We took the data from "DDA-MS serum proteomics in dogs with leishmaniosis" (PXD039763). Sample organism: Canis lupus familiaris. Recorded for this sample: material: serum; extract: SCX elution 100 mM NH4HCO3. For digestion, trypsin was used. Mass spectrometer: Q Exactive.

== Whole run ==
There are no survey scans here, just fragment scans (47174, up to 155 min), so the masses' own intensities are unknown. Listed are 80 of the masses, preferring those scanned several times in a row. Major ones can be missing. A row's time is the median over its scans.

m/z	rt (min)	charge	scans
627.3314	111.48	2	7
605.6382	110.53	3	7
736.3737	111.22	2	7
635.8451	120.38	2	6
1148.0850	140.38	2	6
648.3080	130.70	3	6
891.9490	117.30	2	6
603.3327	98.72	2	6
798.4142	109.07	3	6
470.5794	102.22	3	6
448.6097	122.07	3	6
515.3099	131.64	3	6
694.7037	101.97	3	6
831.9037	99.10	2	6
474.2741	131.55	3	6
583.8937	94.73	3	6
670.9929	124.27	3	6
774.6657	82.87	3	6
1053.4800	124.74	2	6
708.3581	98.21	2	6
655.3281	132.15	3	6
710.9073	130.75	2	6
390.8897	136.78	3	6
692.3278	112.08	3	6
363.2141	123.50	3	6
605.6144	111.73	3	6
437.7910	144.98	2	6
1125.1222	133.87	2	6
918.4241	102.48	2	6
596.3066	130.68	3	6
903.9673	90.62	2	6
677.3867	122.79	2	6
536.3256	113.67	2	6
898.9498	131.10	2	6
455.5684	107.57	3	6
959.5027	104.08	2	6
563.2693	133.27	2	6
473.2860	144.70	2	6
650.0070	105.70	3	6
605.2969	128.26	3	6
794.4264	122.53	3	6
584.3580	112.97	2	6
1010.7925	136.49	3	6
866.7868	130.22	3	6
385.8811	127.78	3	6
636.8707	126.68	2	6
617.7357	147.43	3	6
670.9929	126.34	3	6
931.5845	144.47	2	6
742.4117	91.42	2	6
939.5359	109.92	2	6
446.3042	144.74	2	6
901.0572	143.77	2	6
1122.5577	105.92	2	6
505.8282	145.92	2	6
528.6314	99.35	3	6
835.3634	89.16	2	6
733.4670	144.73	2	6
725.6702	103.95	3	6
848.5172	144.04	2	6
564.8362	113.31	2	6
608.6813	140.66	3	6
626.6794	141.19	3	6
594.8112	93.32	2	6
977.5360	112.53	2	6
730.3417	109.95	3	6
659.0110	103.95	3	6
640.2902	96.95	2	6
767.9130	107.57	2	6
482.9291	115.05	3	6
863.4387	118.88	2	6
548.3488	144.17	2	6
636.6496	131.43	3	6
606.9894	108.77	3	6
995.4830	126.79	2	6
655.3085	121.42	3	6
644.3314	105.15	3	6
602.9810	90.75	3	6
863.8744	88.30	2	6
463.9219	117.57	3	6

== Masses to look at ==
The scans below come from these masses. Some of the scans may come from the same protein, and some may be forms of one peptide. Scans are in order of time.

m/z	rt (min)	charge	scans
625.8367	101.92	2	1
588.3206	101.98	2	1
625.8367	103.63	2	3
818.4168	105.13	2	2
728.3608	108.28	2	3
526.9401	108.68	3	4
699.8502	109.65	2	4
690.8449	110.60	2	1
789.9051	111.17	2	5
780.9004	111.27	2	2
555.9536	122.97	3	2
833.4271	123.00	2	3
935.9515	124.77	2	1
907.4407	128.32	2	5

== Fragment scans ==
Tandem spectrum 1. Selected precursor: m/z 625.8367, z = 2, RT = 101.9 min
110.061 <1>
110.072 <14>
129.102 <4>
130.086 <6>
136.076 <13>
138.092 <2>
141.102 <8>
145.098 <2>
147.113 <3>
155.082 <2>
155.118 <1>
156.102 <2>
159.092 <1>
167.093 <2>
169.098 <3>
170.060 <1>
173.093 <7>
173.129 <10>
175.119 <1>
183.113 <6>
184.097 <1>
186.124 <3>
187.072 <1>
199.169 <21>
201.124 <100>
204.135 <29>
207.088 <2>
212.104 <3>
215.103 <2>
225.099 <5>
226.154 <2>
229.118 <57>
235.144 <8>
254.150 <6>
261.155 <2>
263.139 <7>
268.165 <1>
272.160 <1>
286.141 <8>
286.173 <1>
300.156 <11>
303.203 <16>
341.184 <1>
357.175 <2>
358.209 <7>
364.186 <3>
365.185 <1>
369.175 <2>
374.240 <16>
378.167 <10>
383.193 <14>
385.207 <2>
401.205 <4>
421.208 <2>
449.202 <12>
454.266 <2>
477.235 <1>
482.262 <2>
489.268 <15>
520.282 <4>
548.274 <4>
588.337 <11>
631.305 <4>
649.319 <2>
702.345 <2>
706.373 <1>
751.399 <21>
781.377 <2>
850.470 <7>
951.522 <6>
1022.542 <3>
Possible peptides: no peptide assigned

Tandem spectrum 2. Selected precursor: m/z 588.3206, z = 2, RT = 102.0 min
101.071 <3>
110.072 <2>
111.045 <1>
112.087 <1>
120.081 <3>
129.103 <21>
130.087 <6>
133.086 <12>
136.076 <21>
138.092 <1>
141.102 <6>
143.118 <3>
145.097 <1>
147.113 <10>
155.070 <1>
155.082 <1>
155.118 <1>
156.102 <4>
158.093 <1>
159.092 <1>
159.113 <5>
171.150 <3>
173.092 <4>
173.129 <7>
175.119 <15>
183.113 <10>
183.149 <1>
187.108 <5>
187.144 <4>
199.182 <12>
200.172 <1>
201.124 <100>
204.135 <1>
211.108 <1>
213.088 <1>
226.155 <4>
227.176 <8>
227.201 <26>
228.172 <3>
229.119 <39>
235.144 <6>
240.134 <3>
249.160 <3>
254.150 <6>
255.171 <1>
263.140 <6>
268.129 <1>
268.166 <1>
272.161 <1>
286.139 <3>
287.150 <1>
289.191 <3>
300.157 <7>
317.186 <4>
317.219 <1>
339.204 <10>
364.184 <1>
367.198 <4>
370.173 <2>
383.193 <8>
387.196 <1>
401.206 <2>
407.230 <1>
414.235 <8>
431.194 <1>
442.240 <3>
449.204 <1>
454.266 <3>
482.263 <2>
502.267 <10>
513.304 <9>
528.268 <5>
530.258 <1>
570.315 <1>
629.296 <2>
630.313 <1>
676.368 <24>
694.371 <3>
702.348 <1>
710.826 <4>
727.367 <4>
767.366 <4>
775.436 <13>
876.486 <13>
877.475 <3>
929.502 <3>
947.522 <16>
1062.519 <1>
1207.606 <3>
Possible peptides:
  DLATVYVD[-18.0106]AVK (highly likely)
Protein: Apolipoprotein A-I (APOA1, P02648)
Matched peaks: 129.10 y1-H2O, 130.09 y1-NH3, 136.08 imm Y, 145.10 int(AT-CO), 147.11 y1, 155.08 int(AT-H2O), 173.09 int(AT), 201.12 a2, 211.11 b2-H2O, 228.17 y2-H2O, 229.12 b2, 235.14 int(VY-CO), 263.14 int(VY), 268.13 int(VD[-18.0106]A), 272.16 a3, 300.16 b3, 317.22 y3, 367.20 int(VD[-18.0106]AV), 383.19 b4-H2O, 401.21 b4, 414.24 y4, 431.19 int(YVD[-18.0106]A), 482.26 b5-H2O, 513.30 y5, 676.37 y6, 775.44 y7, 876.49 y8, 929.50 y9-H2O, 947.52 y9

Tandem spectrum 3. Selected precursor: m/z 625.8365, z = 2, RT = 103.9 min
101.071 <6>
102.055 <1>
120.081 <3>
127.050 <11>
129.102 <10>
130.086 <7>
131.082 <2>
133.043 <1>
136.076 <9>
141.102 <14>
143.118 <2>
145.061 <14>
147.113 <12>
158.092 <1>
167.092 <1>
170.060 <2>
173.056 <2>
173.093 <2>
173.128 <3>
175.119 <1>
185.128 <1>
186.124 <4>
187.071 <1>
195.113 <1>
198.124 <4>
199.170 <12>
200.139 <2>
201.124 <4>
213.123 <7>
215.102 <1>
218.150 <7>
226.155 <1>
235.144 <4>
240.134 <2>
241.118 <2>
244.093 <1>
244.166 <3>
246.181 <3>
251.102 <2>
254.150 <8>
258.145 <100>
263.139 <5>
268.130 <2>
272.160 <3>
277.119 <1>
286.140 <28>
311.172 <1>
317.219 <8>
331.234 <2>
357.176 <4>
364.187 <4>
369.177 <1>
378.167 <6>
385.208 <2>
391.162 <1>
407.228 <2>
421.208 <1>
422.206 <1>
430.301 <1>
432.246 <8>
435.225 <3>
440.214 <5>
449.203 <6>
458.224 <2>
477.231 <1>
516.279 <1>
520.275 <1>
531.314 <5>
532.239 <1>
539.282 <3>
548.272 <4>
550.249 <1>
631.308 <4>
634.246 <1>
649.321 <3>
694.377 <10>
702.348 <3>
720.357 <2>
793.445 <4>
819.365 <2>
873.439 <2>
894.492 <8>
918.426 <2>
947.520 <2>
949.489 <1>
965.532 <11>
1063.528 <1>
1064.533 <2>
Possible peptides:
  [+57.0215]-DLATVYVDAVK (about even)
  D[+57.0215]LATVYVDAVK (less likely)
Localization is not certain.
Protein: Apolipoprotein A-I (APOA1, P02648)
Matched peaks for the first candidate: 129.10 y1-H2O, 130.09 y1-NH3, 136.08 imm Y, 145.06 a1, 147.11 y1, 173.06 b1, 173.09 int(AT), 173.13 int(TV-CO), 185.13 int(LA), 187.07 int(DA), 201.12 int(TV), 215.10 int(VD), 235.14 int(VY-CO), 246.18 y2, 254.15 int(ATV-H2O), 258.15 a2, 263.14 int(VY), 268.13 b2-H2O, 272.16 int(ATV), 286.14 b2, 317.22 y3, 357.18 b3, 364.19 int(TVY), 378.17 int(YVD), 385.21 int(VDAV), 432.25 y4, 435.23 int(ATVY), 440.21 b4-H2O, 449.20 int(YVDA), 458.22 b4, 531.31 y5, 539.28 b5-H2O, 694.38 y6, 702.35 b6-H2O, 720.36 b6, 793.45 y7, 894.49 y8, 947.52 y9-H2O, 965.53 y9

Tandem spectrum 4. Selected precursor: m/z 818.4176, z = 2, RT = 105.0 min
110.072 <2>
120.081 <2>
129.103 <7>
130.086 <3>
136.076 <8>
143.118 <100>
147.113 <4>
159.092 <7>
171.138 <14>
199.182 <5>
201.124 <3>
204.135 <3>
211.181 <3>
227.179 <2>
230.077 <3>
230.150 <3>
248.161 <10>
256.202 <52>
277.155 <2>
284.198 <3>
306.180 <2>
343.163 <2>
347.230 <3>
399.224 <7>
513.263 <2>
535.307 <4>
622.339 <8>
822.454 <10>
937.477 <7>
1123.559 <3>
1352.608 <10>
Possible peptides:
  [+57.0215]-LLDNWDSLSSTVTK (more likely than not)
Protein: Apolipoprotein A-I (APOA1, P02648), if the peptide is right
Matched peaks: 129.10 y1-H2O, 130.09 y1-NH3, 143.12 a1, 147.11 y1, 159.09 imm W, 201.12 int(SL), 230.08 int(DN), 230.15 y2-H2O, 248.16 y2, 256.20 a2, 284.20 b2, 347.23 y3, 399.22 b3, 513.26 b4, 535.31 y5, 622.34 y6, 822.45 y8, 937.48 y9, 1123.56 y10, 1352.61 y12

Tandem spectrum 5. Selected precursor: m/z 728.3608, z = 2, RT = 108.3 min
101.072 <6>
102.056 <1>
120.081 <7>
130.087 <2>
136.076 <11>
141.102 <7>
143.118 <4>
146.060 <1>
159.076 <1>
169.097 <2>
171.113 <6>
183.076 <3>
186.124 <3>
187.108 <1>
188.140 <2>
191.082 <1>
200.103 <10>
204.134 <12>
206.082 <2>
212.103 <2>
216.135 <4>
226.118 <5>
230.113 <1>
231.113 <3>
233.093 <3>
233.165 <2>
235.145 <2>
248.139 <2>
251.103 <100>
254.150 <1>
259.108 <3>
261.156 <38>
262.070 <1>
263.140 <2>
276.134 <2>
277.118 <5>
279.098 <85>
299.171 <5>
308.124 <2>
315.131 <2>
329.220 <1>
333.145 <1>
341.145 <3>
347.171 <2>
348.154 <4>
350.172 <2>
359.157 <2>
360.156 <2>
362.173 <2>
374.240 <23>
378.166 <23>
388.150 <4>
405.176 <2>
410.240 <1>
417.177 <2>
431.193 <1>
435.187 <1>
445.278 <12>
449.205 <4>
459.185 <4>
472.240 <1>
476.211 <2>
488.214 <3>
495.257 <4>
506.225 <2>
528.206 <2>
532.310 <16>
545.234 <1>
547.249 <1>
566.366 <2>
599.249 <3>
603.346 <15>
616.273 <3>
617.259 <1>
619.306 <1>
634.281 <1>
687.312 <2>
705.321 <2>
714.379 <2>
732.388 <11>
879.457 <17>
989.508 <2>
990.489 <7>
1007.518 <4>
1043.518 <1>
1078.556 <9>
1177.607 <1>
Possible peptides: no peptide assigned

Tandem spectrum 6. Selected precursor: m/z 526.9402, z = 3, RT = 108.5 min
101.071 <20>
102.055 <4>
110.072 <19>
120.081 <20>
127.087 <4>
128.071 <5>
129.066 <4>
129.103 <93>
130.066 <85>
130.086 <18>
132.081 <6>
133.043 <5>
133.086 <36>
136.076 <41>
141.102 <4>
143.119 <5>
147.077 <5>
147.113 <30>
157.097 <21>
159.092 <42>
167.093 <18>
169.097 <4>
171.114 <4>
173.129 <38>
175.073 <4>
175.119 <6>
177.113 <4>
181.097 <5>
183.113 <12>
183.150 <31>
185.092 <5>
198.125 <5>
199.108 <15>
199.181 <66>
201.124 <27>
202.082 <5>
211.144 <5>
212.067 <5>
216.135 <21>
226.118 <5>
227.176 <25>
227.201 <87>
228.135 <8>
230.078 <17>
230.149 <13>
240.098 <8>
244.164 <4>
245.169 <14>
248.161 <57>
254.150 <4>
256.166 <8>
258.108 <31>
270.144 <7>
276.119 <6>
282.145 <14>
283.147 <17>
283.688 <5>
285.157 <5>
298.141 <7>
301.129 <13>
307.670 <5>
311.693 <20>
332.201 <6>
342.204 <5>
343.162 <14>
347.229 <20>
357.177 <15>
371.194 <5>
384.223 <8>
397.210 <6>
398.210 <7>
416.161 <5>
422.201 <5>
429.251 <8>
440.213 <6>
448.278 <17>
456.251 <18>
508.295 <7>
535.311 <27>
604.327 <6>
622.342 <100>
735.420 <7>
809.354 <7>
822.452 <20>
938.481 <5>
Possible peptides:
  LLDNWDSLSSTVTK (almost certain)
Protein: Apolipoprotein A-I (APOA1, P02648)
Matched peaks: 129.10 y1-H2O, 130.09 y1-NH3, 147.11 y1, 159.09 imm W, 199.18 a2, 227.18 b2, 230.15 y2-H2O, 248.16 y2, 258.11 int(SST-H2O), 276.12 int(SST), 342.20 b3, 343.16 int(LDN), 347.23 y3, 448.28 y4, 456.25 b4, 535.31 y5, 604.33 y6-H2O, 622.34 y6, 735.42 y7, 822.45 y8

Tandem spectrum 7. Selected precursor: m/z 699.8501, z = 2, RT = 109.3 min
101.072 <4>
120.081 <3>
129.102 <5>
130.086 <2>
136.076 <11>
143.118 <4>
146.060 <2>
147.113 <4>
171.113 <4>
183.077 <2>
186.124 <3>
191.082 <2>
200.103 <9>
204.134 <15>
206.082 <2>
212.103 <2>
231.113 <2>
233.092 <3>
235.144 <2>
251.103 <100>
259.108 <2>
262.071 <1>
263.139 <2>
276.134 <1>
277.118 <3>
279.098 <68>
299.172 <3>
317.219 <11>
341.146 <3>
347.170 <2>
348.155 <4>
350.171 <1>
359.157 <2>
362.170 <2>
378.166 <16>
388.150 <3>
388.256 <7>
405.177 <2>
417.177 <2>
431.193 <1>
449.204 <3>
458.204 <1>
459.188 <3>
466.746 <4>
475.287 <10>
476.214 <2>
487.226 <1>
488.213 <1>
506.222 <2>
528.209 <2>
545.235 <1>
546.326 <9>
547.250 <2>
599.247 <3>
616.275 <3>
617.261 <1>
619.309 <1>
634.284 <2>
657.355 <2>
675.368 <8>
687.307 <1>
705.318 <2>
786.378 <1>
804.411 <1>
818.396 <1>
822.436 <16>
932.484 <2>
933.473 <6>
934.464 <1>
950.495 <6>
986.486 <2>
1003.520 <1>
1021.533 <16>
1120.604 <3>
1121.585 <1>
Possible peptides:
  DYVAQFEASALGK (almost certain)
Protein: Apolipoprotein A-I (APOA1, P02648)
Matched peaks: 101.07 imm Q, 120.08 imm F, 129.10 y1-H2O, 130.09 y1-NH3, 136.08 imm Y, 143.12 int(VA-CO), 147.11 y1, 171.11 int(VA), 186.12 y2-H2O, 200.10 int(AQ), 204.13 y2, 235.14 int(YV-CO), 251.10 a2, 259.11 int(FE-H2O), 263.14 int(YV), 276.13 int(QF), 277.12 int(FE), 279.10 b2, 299.17 int(VAQ), 317.22 y3, 347.17 int(AQF), 348.16 int(FEA), 350.17 a3, 359.16 int(EASA), 378.17 b3, 388.26 y4, 405.18 int(QFE), 431.19 b4-H2O, 449.20 b4, 466.75 y9-H2O^2, 475.29 y5, 476.21 int(AQFE), 546.33 y6, 657.36 y7-H2O, 675.37 y7, 822.44 y8, 932.48 y9-H2O, 933.47 y9-NH3, 950.50 y9, 1003.52 y10-H2O, 1021.53 y10, 1120.60 y11

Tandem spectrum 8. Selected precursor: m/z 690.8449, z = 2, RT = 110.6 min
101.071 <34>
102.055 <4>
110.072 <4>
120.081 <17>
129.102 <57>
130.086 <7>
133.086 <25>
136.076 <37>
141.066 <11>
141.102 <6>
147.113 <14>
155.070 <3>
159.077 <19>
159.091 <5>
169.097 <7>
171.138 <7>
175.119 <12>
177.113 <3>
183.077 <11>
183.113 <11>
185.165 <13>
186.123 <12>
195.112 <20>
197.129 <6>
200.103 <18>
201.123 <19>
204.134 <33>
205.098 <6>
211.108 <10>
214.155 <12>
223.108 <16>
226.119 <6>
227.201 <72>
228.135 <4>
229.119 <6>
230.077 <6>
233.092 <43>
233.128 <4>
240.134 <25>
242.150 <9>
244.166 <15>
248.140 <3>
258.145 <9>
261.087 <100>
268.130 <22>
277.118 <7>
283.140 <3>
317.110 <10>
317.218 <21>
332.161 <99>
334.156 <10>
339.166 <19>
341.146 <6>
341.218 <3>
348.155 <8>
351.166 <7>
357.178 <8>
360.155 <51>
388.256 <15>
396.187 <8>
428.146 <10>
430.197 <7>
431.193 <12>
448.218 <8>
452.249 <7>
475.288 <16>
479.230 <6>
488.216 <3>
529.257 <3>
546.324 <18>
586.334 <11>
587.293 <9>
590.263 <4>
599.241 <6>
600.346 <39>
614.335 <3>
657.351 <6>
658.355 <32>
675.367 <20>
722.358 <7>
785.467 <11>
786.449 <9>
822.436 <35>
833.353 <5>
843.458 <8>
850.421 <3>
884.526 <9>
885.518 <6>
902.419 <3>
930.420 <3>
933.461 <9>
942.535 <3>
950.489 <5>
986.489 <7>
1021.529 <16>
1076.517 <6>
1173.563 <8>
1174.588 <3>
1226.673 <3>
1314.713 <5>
Against scan 7, this peptide measures about 18.01 Da lighter. The peaks in common include that scan's y3, y4, y5, y6, y7, y8, y9 and y10. Moved by the same mass: scan 7's b2 to 261.09, b3 to 360.16, b4 to 431.19.
Possible peptides:
  D[-18.0106]YVAQFEASALGK (highly likely)
Protein: Apolipoprotein A-I (APOA1, P02648)
Matched peaks: 101.07 imm Q, 102.06 imm E, 120.08 imm F, 129.10 y1-H2O, 130.09 y1-NH3, 136.08 imm Y, 147.11 y1, 186.12 y2-H2O, 204.13 y2, 233.09 a2, 242.15 int(ALG), 261.09 b2, 317.22 y3, 332.16 a3, 348.16 int(FEA), 360.16 b3, 388.26 y4, 431.19 b4, 475.29 y5, 546.32 y6, 657.35 y7-H2O, 675.37 y7, 822.44 y8, 933.46 y9-NH3, 950.49 y9, 1021.53 y10

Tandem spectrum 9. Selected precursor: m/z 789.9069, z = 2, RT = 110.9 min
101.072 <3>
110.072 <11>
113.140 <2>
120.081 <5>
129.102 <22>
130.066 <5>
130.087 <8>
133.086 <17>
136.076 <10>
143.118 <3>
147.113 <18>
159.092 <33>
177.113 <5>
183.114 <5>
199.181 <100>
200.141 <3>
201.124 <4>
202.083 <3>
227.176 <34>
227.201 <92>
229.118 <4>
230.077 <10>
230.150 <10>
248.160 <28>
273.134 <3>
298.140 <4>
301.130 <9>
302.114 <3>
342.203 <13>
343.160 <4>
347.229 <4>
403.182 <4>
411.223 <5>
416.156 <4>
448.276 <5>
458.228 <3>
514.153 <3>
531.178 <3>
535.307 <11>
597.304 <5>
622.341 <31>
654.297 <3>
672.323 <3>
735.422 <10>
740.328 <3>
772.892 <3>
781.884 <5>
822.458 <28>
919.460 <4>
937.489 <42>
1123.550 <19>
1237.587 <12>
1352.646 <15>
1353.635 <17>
The same neutral mass as scan 6, at another charge, but 2 min later. Shared peaks include scan 6's y1, y2, y3, y4, y5, y6, y7 and y8.
Possible peptides:
  LLDNWDSLSSTVTK (almost certain)
Protein: Apolipoprotein A-I (APOA1, P02648)
Matched peaks: 129.10 y1-H2O, 130.09 y1-NH3, 147.11 y1, 159.09 imm W, 183.11 int(SL-H2O), 199.18 a2, 201.12 int(SL), 202.08 int(DN-CO), 227.18 b2, 229.12 int(LD), 230.08 int(DN), 230.15 y2-H2O, 248.16 y2, 273.13 int(NW-CO), 301.13 int(NW), 302.11 int(WD), 342.20 b3, 343.16 int(LDN), 347.23 y3, 403.18 int(DSLS), 416.16 int(DNW), 448.28 y4, 535.31 y5, 622.34 y6, 735.42 y7, 740.33 b6-NH3, 822.46 y8, 937.49 y9, 1123.55 y10, 1352.65 y12

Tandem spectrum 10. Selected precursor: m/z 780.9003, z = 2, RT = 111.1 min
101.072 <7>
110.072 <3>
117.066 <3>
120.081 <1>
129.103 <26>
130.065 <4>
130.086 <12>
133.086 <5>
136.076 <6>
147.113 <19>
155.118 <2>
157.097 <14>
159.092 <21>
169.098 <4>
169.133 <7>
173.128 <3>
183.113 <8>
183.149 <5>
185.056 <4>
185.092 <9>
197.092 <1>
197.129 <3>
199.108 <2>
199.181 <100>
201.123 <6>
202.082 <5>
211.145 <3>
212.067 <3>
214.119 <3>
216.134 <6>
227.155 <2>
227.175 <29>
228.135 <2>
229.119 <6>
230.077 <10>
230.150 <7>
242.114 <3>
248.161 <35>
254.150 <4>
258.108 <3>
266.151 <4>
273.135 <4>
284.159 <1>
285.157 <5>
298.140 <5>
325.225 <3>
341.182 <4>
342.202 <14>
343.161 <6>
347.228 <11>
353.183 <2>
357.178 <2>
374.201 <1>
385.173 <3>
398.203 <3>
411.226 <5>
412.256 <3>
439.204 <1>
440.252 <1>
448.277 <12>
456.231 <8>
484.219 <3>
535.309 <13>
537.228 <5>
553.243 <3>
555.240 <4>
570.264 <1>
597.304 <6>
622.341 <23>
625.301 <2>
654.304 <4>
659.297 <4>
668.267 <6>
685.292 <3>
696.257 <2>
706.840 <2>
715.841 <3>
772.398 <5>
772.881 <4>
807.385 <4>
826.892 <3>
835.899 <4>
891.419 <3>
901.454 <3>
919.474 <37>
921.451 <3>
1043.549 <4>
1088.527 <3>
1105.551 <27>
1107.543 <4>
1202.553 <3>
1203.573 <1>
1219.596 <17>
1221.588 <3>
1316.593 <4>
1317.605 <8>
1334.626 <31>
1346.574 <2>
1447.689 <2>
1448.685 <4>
Relative to scan 6, this peptide measures about 18.01 Da lighter. Shared peaks include scan 6's b2, b3, y1, y2, y3, y4, y5 and y6.
Possible peptides:
  LLDNWD[-18.0106]SLSSTVTK (more likely than not)
  LLDNWDS[-18.0106]LSSTVTK (less likely)
Localization is not certain.
Protein: Apolipoprotein A-I (APOA1, P02648)
Matched peaks for the first candidate: 129.10 y1-H2O, 130.09 y1-NH3, 147.11 y1, 159.09 imm W, 173.13 int(SL-CO), 183.11 int(SL-H2O), 185.06 int(D[-18.0106]S), 199.18 a2, 201.12 int(SL), 202.08 int(DN-CO), 227.18 b2, 229.12 int(LD), 230.08 int(DN), 230.15 y2-H2O, 248.16 y2, 298.14 int(D[-18.0106]SL), 342.20 b3, 343.16 int(LDN), 347.23 y3, 385.17 int(D[-18.0106]SLS), 448.28 y4, 484.22 int(WD[-18.0106]SL), 535.31 y5, 622.34 y6, 625.30 b5-NH3, 659.30 y12-NH3^2, 715.84 y13-NH3^2, 919.47 y9, 921.45 b8-H2O, 1088.53 y10-NH3, 1105.55 y10, 1219.60 y11, 1317.61 y12-NH3, 1334.63 y12

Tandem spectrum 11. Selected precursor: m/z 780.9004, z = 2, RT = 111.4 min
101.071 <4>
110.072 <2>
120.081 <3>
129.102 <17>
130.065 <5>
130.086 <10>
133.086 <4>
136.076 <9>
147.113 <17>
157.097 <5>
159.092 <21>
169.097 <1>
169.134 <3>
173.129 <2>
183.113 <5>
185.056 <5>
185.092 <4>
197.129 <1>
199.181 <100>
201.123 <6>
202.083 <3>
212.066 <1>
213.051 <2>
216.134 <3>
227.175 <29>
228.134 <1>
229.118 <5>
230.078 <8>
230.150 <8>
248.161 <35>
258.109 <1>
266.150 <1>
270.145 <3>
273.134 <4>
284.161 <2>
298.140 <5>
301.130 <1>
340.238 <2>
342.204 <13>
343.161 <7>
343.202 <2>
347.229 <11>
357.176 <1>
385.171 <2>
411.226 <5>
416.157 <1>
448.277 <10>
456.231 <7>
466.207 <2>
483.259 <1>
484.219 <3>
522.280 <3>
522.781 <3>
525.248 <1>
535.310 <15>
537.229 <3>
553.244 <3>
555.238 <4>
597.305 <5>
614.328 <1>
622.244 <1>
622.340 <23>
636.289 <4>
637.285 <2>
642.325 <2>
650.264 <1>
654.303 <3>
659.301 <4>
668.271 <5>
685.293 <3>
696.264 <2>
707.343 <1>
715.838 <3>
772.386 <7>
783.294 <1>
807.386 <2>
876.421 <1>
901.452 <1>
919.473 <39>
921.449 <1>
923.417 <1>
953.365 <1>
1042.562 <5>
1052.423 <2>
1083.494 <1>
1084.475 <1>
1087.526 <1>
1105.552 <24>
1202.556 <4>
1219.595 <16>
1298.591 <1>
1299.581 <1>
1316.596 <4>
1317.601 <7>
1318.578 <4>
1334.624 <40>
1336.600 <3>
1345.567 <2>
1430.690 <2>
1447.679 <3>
Against scan 6, this peptide measures about 18.01 Da lighter. The peaks in common include scan 6's b2, b3, y1, y2, y3, y4, y5 and y6.
Possible peptides:
  LLDNWD[-18.0106]SLSSTVTK (more likely than not)
  LLDNWDS[-18.0106]LSSTVTK (less likely)
Localization is not certain.
Protein: Apolipoprotein A-I (APOA1, P02648)
Matched peaks for the first candidate: 129.10 y1-H2O, 130.09 y1-NH3, 147.11 y1, 159.09 imm W, 173.13 int(SL-CO), 183.11 int(SL-H2O), 185.06 int(D[-18.0106]S), 199.18 a2, 201.12 int(SL), 202.08 int(DN-CO), 227.18 b2, 229.12 int(LD), 230.08 int(DN), 230.15 y2-H2O, 248.16 y2, 273.13 int(NW-CO), 298.14 int(D[-18.0106]SL), 301.13 int(NW), 342.20 b3, 343.16 int(LDN), 347.23 y3, 385.17 int(D[-18.0106]SLS), 416.16 int(DNW), 448.28 y4, 484.22 int(WD[-18.0106]SL), 535.31 y5, 614.33 a5, 622.34 y6, 642.33 b5, 659.30 y12-NH3^2, 715.84 y13-NH3^2, 772.39 prec-NH3^2, 919.47 y9, 921.45 b8-H2O, 1105.55 y10, 1219.60 y11, 1317.60 y12-NH3, 1334.62 y12, 1430.69 y13-NH3

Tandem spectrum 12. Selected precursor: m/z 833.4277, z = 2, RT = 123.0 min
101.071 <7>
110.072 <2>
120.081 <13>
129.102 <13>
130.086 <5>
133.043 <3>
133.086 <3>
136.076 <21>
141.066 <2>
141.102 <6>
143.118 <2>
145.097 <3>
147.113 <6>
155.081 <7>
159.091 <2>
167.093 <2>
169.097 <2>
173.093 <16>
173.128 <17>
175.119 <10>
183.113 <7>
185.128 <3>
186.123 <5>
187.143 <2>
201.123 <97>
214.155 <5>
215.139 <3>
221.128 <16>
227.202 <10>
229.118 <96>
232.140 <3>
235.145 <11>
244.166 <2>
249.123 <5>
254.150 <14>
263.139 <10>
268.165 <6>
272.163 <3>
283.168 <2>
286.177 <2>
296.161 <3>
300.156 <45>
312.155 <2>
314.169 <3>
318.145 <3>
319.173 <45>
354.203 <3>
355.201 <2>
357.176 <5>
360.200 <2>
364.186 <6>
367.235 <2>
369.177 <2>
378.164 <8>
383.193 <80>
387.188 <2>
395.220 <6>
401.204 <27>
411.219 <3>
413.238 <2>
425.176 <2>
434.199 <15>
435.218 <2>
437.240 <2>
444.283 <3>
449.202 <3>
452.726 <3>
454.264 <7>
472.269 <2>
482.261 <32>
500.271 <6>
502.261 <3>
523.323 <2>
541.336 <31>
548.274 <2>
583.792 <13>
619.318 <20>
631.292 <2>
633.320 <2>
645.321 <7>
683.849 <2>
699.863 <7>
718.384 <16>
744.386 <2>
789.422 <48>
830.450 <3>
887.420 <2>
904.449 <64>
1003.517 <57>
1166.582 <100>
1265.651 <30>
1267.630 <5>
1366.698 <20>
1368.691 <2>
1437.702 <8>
Compared with scan 2, the neutral mass is about 490.21 Da heavier. The peaks in common include that scan's b2, b3 and b4. Shifted by that mass: scan 2's y4 to 904.45 (y8 here), y5 to 1003.52 (y9 here), y6 to 1166.58 (y10 here), y7 to 1265.65 (y11 here), y8 to 1366.70 (y12 here).
Possible peptides:
  DLATVYVDAVK[+57.0215]DSGR (highly likely)
  DLATVYVDAVKD[+57.0215]SGR (less likely)
Localization is not certain.
Protein: Apolipoprotein A-I (APOA1, P02648)
Matched peaks for the first candidate: 136.08 imm Y, 145.10 int(AT-CO), 155.08 int(AT-H2O), 173.09 int(AT), 175.12 y1, 185.13 int(LA), 201.12 a2, 229.12 b2, 232.14 y2, 235.15 int(VY-CO), 263.14 int(VY), 268.17 int(LAT-H2O), 272.16 a3, 286.18 int(LAT), 300.16 b3, 319.17 y3, 364.19 int(TVY), 378.16 int(YVD), 383.19 b4-H2O, 401.20 b4, 434.20 y4, 449.20 int(YVDA), 452.73 y8^2, 482.26 b5-H2O, 500.27 b5, 502.26 y9^2, 583.79 y10^2, 619.32 y5, 645.32 b6-H2O, 683.85 y12^2, 718.38 y6, 744.39 b7-H2O, 789.42 y7, 887.42 y8-NH3, 904.45 y8, 1003.52 y9, 1166.58 y10, 1265.65 y11, 1366.70 y12

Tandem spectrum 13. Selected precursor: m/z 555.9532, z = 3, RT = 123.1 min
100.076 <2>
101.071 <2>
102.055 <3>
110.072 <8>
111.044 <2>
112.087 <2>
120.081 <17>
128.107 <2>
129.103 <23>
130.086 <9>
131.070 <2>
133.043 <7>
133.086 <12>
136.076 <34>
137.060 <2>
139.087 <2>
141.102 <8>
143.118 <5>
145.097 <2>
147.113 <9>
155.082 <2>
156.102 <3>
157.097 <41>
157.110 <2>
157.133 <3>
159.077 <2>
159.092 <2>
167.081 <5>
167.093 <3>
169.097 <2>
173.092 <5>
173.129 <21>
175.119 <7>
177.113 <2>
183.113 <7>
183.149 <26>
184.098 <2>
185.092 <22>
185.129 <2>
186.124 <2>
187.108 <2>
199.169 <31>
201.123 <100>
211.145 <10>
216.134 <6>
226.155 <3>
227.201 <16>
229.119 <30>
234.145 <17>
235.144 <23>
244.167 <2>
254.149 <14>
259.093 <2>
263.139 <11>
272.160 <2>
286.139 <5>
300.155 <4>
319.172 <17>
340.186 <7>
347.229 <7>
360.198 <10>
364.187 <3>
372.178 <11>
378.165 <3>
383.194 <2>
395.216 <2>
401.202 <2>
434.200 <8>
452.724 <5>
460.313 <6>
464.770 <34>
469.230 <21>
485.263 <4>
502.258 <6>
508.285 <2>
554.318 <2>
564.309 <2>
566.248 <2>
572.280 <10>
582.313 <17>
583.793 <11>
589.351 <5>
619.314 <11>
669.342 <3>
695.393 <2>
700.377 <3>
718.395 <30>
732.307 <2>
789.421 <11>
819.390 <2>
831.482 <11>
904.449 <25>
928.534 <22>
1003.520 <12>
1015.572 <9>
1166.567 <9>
Same neutral mass as scan 12, at another charge and at about the same time. The peaks in common include scan 12's y6, y7, y8, y8^2, y9, y9^2, y10 and y10^2.
Possible peptides:
  DLATVYVDAVK[+57.0215]DSGR (highly likely)
Protein: Apolipoprotein A-I (APOA1, P02648)
Matched peaks: 112.09 imm R-NH3, 136.08 imm Y, 157.11 y1-H2O, 175.12 y1, 201.12 a2, 229.12 b2, 272.16 a3, 286.14 int(VDA), 300.16 b3, 319.17 y3, 364.19 int(TVY), 378.17 int(YVD), 383.19 b4-H2O, 395.22 y7^2, 401.20 b4, 434.20 y4, 452.72 y8^2, 502.26 y9^2, 583.79 y10^2, 619.31 y5, 700.38 y6-H2O, 718.40 y6, 789.42 y7, 904.45 y8, 1003.52 y9, 1166.57 y10

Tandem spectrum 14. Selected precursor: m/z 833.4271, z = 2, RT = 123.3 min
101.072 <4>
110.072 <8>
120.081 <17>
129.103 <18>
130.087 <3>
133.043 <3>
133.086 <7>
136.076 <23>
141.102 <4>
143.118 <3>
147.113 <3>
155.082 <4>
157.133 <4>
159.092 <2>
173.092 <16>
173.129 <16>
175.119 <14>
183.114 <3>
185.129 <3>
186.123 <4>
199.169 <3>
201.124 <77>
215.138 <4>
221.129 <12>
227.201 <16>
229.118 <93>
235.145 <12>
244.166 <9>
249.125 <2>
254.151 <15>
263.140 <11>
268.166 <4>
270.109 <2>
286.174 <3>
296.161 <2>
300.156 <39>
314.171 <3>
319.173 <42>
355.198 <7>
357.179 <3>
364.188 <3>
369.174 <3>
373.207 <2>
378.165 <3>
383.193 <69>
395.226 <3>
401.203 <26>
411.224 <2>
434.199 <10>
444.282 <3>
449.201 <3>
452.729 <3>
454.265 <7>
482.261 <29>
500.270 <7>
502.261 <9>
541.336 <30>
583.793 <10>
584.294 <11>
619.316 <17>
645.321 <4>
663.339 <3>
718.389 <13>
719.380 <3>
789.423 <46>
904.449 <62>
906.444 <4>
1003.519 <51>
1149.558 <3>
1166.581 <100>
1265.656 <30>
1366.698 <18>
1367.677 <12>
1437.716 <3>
The same precursor as scan 12 and at about the same time. Shared peaks include scan 12's y8, y8^2, y9, y9^2, y10, y10^2, y11 and y12.
Possible peptides:
  DLATVYVDAVK[+57.0215]DSGR (highly likely)
  DLATVYVDAVKD[+57.0215]SGR (less likely)
Localization is not certain.
Protein: Apolipoprotein A-I (APOA1, P02648)
Matched peaks for the first candidate: 136.08 imm Y, 155.08 int(AT-H2O), 157.13 int(LA-CO), 173.09 int(AT), 175.12 y1, 185.13 int(LA), 201.12 a2, 229.12 b2, 235.15 int(VY-CO), 263.14 int(VY), 268.17 int(LAT-H2O), 286.17 int(LAT), 300.16 b3, 319.17 y3, 364.19 int(TVY), 373.21 a4, 378.17 int(YVD), 383.19 b4-H2O, 401.20 b4, 434.20 y4, 449.20 int(YVDA), 452.73 y8^2, 482.26 b5-H2O, 500.27 b5, 502.26 y9^2, 583.79 y10^2, 584.29 y10^2 isotope, 619.32 y5, 645.32 b6-H2O, 663.34 b6, 718.39 y6, 789.42 y7, 904.45 y8, 1003.52 y9, 1149.56 y10-NH3, 1166.58 y10, 1265.66 y11, 1366.70 y12

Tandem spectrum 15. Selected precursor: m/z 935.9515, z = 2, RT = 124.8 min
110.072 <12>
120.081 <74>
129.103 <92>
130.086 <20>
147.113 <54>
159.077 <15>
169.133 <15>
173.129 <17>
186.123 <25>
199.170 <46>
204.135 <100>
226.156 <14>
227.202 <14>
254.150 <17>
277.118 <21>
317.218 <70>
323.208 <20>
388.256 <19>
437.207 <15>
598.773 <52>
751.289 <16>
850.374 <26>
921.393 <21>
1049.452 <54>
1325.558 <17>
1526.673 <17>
Possible peptides:
  DSGRD[+57.0215]YVAQFEASALGK (less likely)
  D[+57.0215]SGRDYVAQFEASALGK (less likely)
  [+57.0215]-DSGRDYVAQFEASALGK (less likely)
Localization is not certain.
Protein: Apolipoprotein A-I (APOA1, P02648), if the peptide is right
Matched peaks for the first candidate: 120.08 imm F, 129.10 y1-H2O, 130.09 y1-NH3, 147.11 y1, 159.08 int(AS), 186.12 y2-H2O, 204.14 y2, 277.12 int(FE), 317.22 y3, 388.26 y4, 598.77 b10^2, 751.29 b6, 850.37 b7, 921.39 b8, 1049.45 b9, 1325.56 b11

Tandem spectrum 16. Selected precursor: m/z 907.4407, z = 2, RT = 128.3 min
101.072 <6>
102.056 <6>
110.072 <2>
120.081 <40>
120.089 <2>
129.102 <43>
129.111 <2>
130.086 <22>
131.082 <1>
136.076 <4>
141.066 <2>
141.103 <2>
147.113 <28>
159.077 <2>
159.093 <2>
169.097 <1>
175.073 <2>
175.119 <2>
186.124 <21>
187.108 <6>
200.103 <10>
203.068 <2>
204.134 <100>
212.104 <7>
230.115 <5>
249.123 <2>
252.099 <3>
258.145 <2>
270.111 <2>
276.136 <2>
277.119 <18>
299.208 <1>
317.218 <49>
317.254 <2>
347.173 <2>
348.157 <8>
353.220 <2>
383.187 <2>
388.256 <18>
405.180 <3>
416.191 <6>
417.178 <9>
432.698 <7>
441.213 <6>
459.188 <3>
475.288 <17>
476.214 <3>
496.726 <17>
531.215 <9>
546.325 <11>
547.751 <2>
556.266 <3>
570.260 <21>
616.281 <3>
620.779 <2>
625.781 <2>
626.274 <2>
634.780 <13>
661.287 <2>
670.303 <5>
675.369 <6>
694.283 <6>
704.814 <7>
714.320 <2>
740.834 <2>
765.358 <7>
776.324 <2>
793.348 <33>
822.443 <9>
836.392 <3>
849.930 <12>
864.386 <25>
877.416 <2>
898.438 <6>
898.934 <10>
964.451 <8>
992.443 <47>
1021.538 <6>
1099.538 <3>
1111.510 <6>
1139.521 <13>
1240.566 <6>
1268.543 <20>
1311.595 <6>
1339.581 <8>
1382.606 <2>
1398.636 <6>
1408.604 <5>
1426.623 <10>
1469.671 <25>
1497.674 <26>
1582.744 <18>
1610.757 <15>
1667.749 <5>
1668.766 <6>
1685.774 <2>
Against scan 7, this peptide measures about 415.18 Da heavier. The peaks in common include that scan's y2, y3, y4, y5, y6, y7, y8 and y10. Shifted by that mass: that scan's b2 to 694.28 (b6 here), b3 to 793.35 (b7 here), b4 to 864.39 (b8 here).
Possible peptides:
  DSGRDYVAQFEASALGK (almost certain)
Protein: Apolipoprotein A-I (APOA1, P02648)
Matched peaks: 101.07 imm Q, 102.06 imm E, 120.08 imm F, 129.10 y1-H2O, 130.09 y1-NH3, 131.08 int(AS-CO), 136.08 imm Y, 141.07 int(AS-H2O), 147.11 y1, 159.08 int(AS), 175.07 a2, 186.12 y2-H2O, 187.11 y2-NH3, 200.10 int(AQ), 203.07 b2, 204.13 y2, 212.10 int(ASA-H2O), 230.12 int(ASA), 249.12 int(FE-CO), 276.14 int(QF), 277.12 int(FE), 299.21 y3-H2O, 317.22 y3, 347.17 int(AQF), 348.16 int(FEA), 388.26 y4, 405.18 int(QFE), 416.19 b4, 432.70 b8^2, 475.29 y5, 476.21 int(AQFE), 496.73 b9^2, 531.22 b5, 546.33 y6, 570.26 b10^2, 625.78 b11-H2O^2, 626.27 b11-NH3^2, 634.78 b11^2, 661.29 b12-H2O^2, 670.30 b12^2, 675.37 y7, 694.28 b6, 704.81 b13-H2O^2, 765.36 a7, 776.32 b7-NH3, 793.35 b7, 822.44 y8, 836.39 a8, 849.93 y16^2, 864.39 b8, 898.44 prec-H2O^2, 898.93 prec-NH3^2, 964.45 a9, 992.44 b9, 1021.54 y10, 1139.52 b10, 1240.57 a11, 1268.54 b11, 1311.60 a12, 1339.58 b12, 1398.64 a13, 1408.60 b13-H2O, 1426.62 b13, 1469.67 a14, 1497.67 b14, 1582.74 a15, 1610.76 b15, 1667.75 b16, 1668.77 b16 isotope

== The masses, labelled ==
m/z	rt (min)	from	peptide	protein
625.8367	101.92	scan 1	unlabelled	-
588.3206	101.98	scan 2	DLATVYVD[-18.0106]AVK	APOA1
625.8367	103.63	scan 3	[+57.0215]-DLATVYVDAVK (site uncertain)	APOA1
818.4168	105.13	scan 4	[+57.0215]-LLDNWDSLSSTVTK (uncertain)	APOA1, if the peptide is right
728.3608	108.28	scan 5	unlabelled	-
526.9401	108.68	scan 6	LLDNWDSLSSTVTK	APOA1
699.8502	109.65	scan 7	DYVAQFEASALGK	APOA1
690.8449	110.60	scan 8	D[-18.0106]YVAQFEASALGK	APOA1
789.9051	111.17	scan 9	LLDNWDSLSSTVTK	APOA1
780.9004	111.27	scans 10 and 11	LLDNWD[-18.0106]SLSSTVTK (site uncertain)	APOA1
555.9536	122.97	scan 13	DLATVYVDAVK[+57.0215]DSGR	APOA1
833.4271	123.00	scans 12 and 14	DLATVYVDAVK[+57.0215]DSGR (site uncertain)	APOA1
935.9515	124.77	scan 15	DSGRD[+57.0215]YVAQFEASALGK (only a guess)	APOA1, if the peptide is right
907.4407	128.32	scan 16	DSGRDYVAQFEASALGK	APOA1

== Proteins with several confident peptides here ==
- Scans 2, 3, 6, 7, 8, 9, 10, 11, 12, 13, 14 and 16: 5 peptides of Apolipoprotein A-I (APOA1, P02648). These scans cover residues 36-63 and 69-82 of its 266 residues. Scans 4 and 15 may belong here too.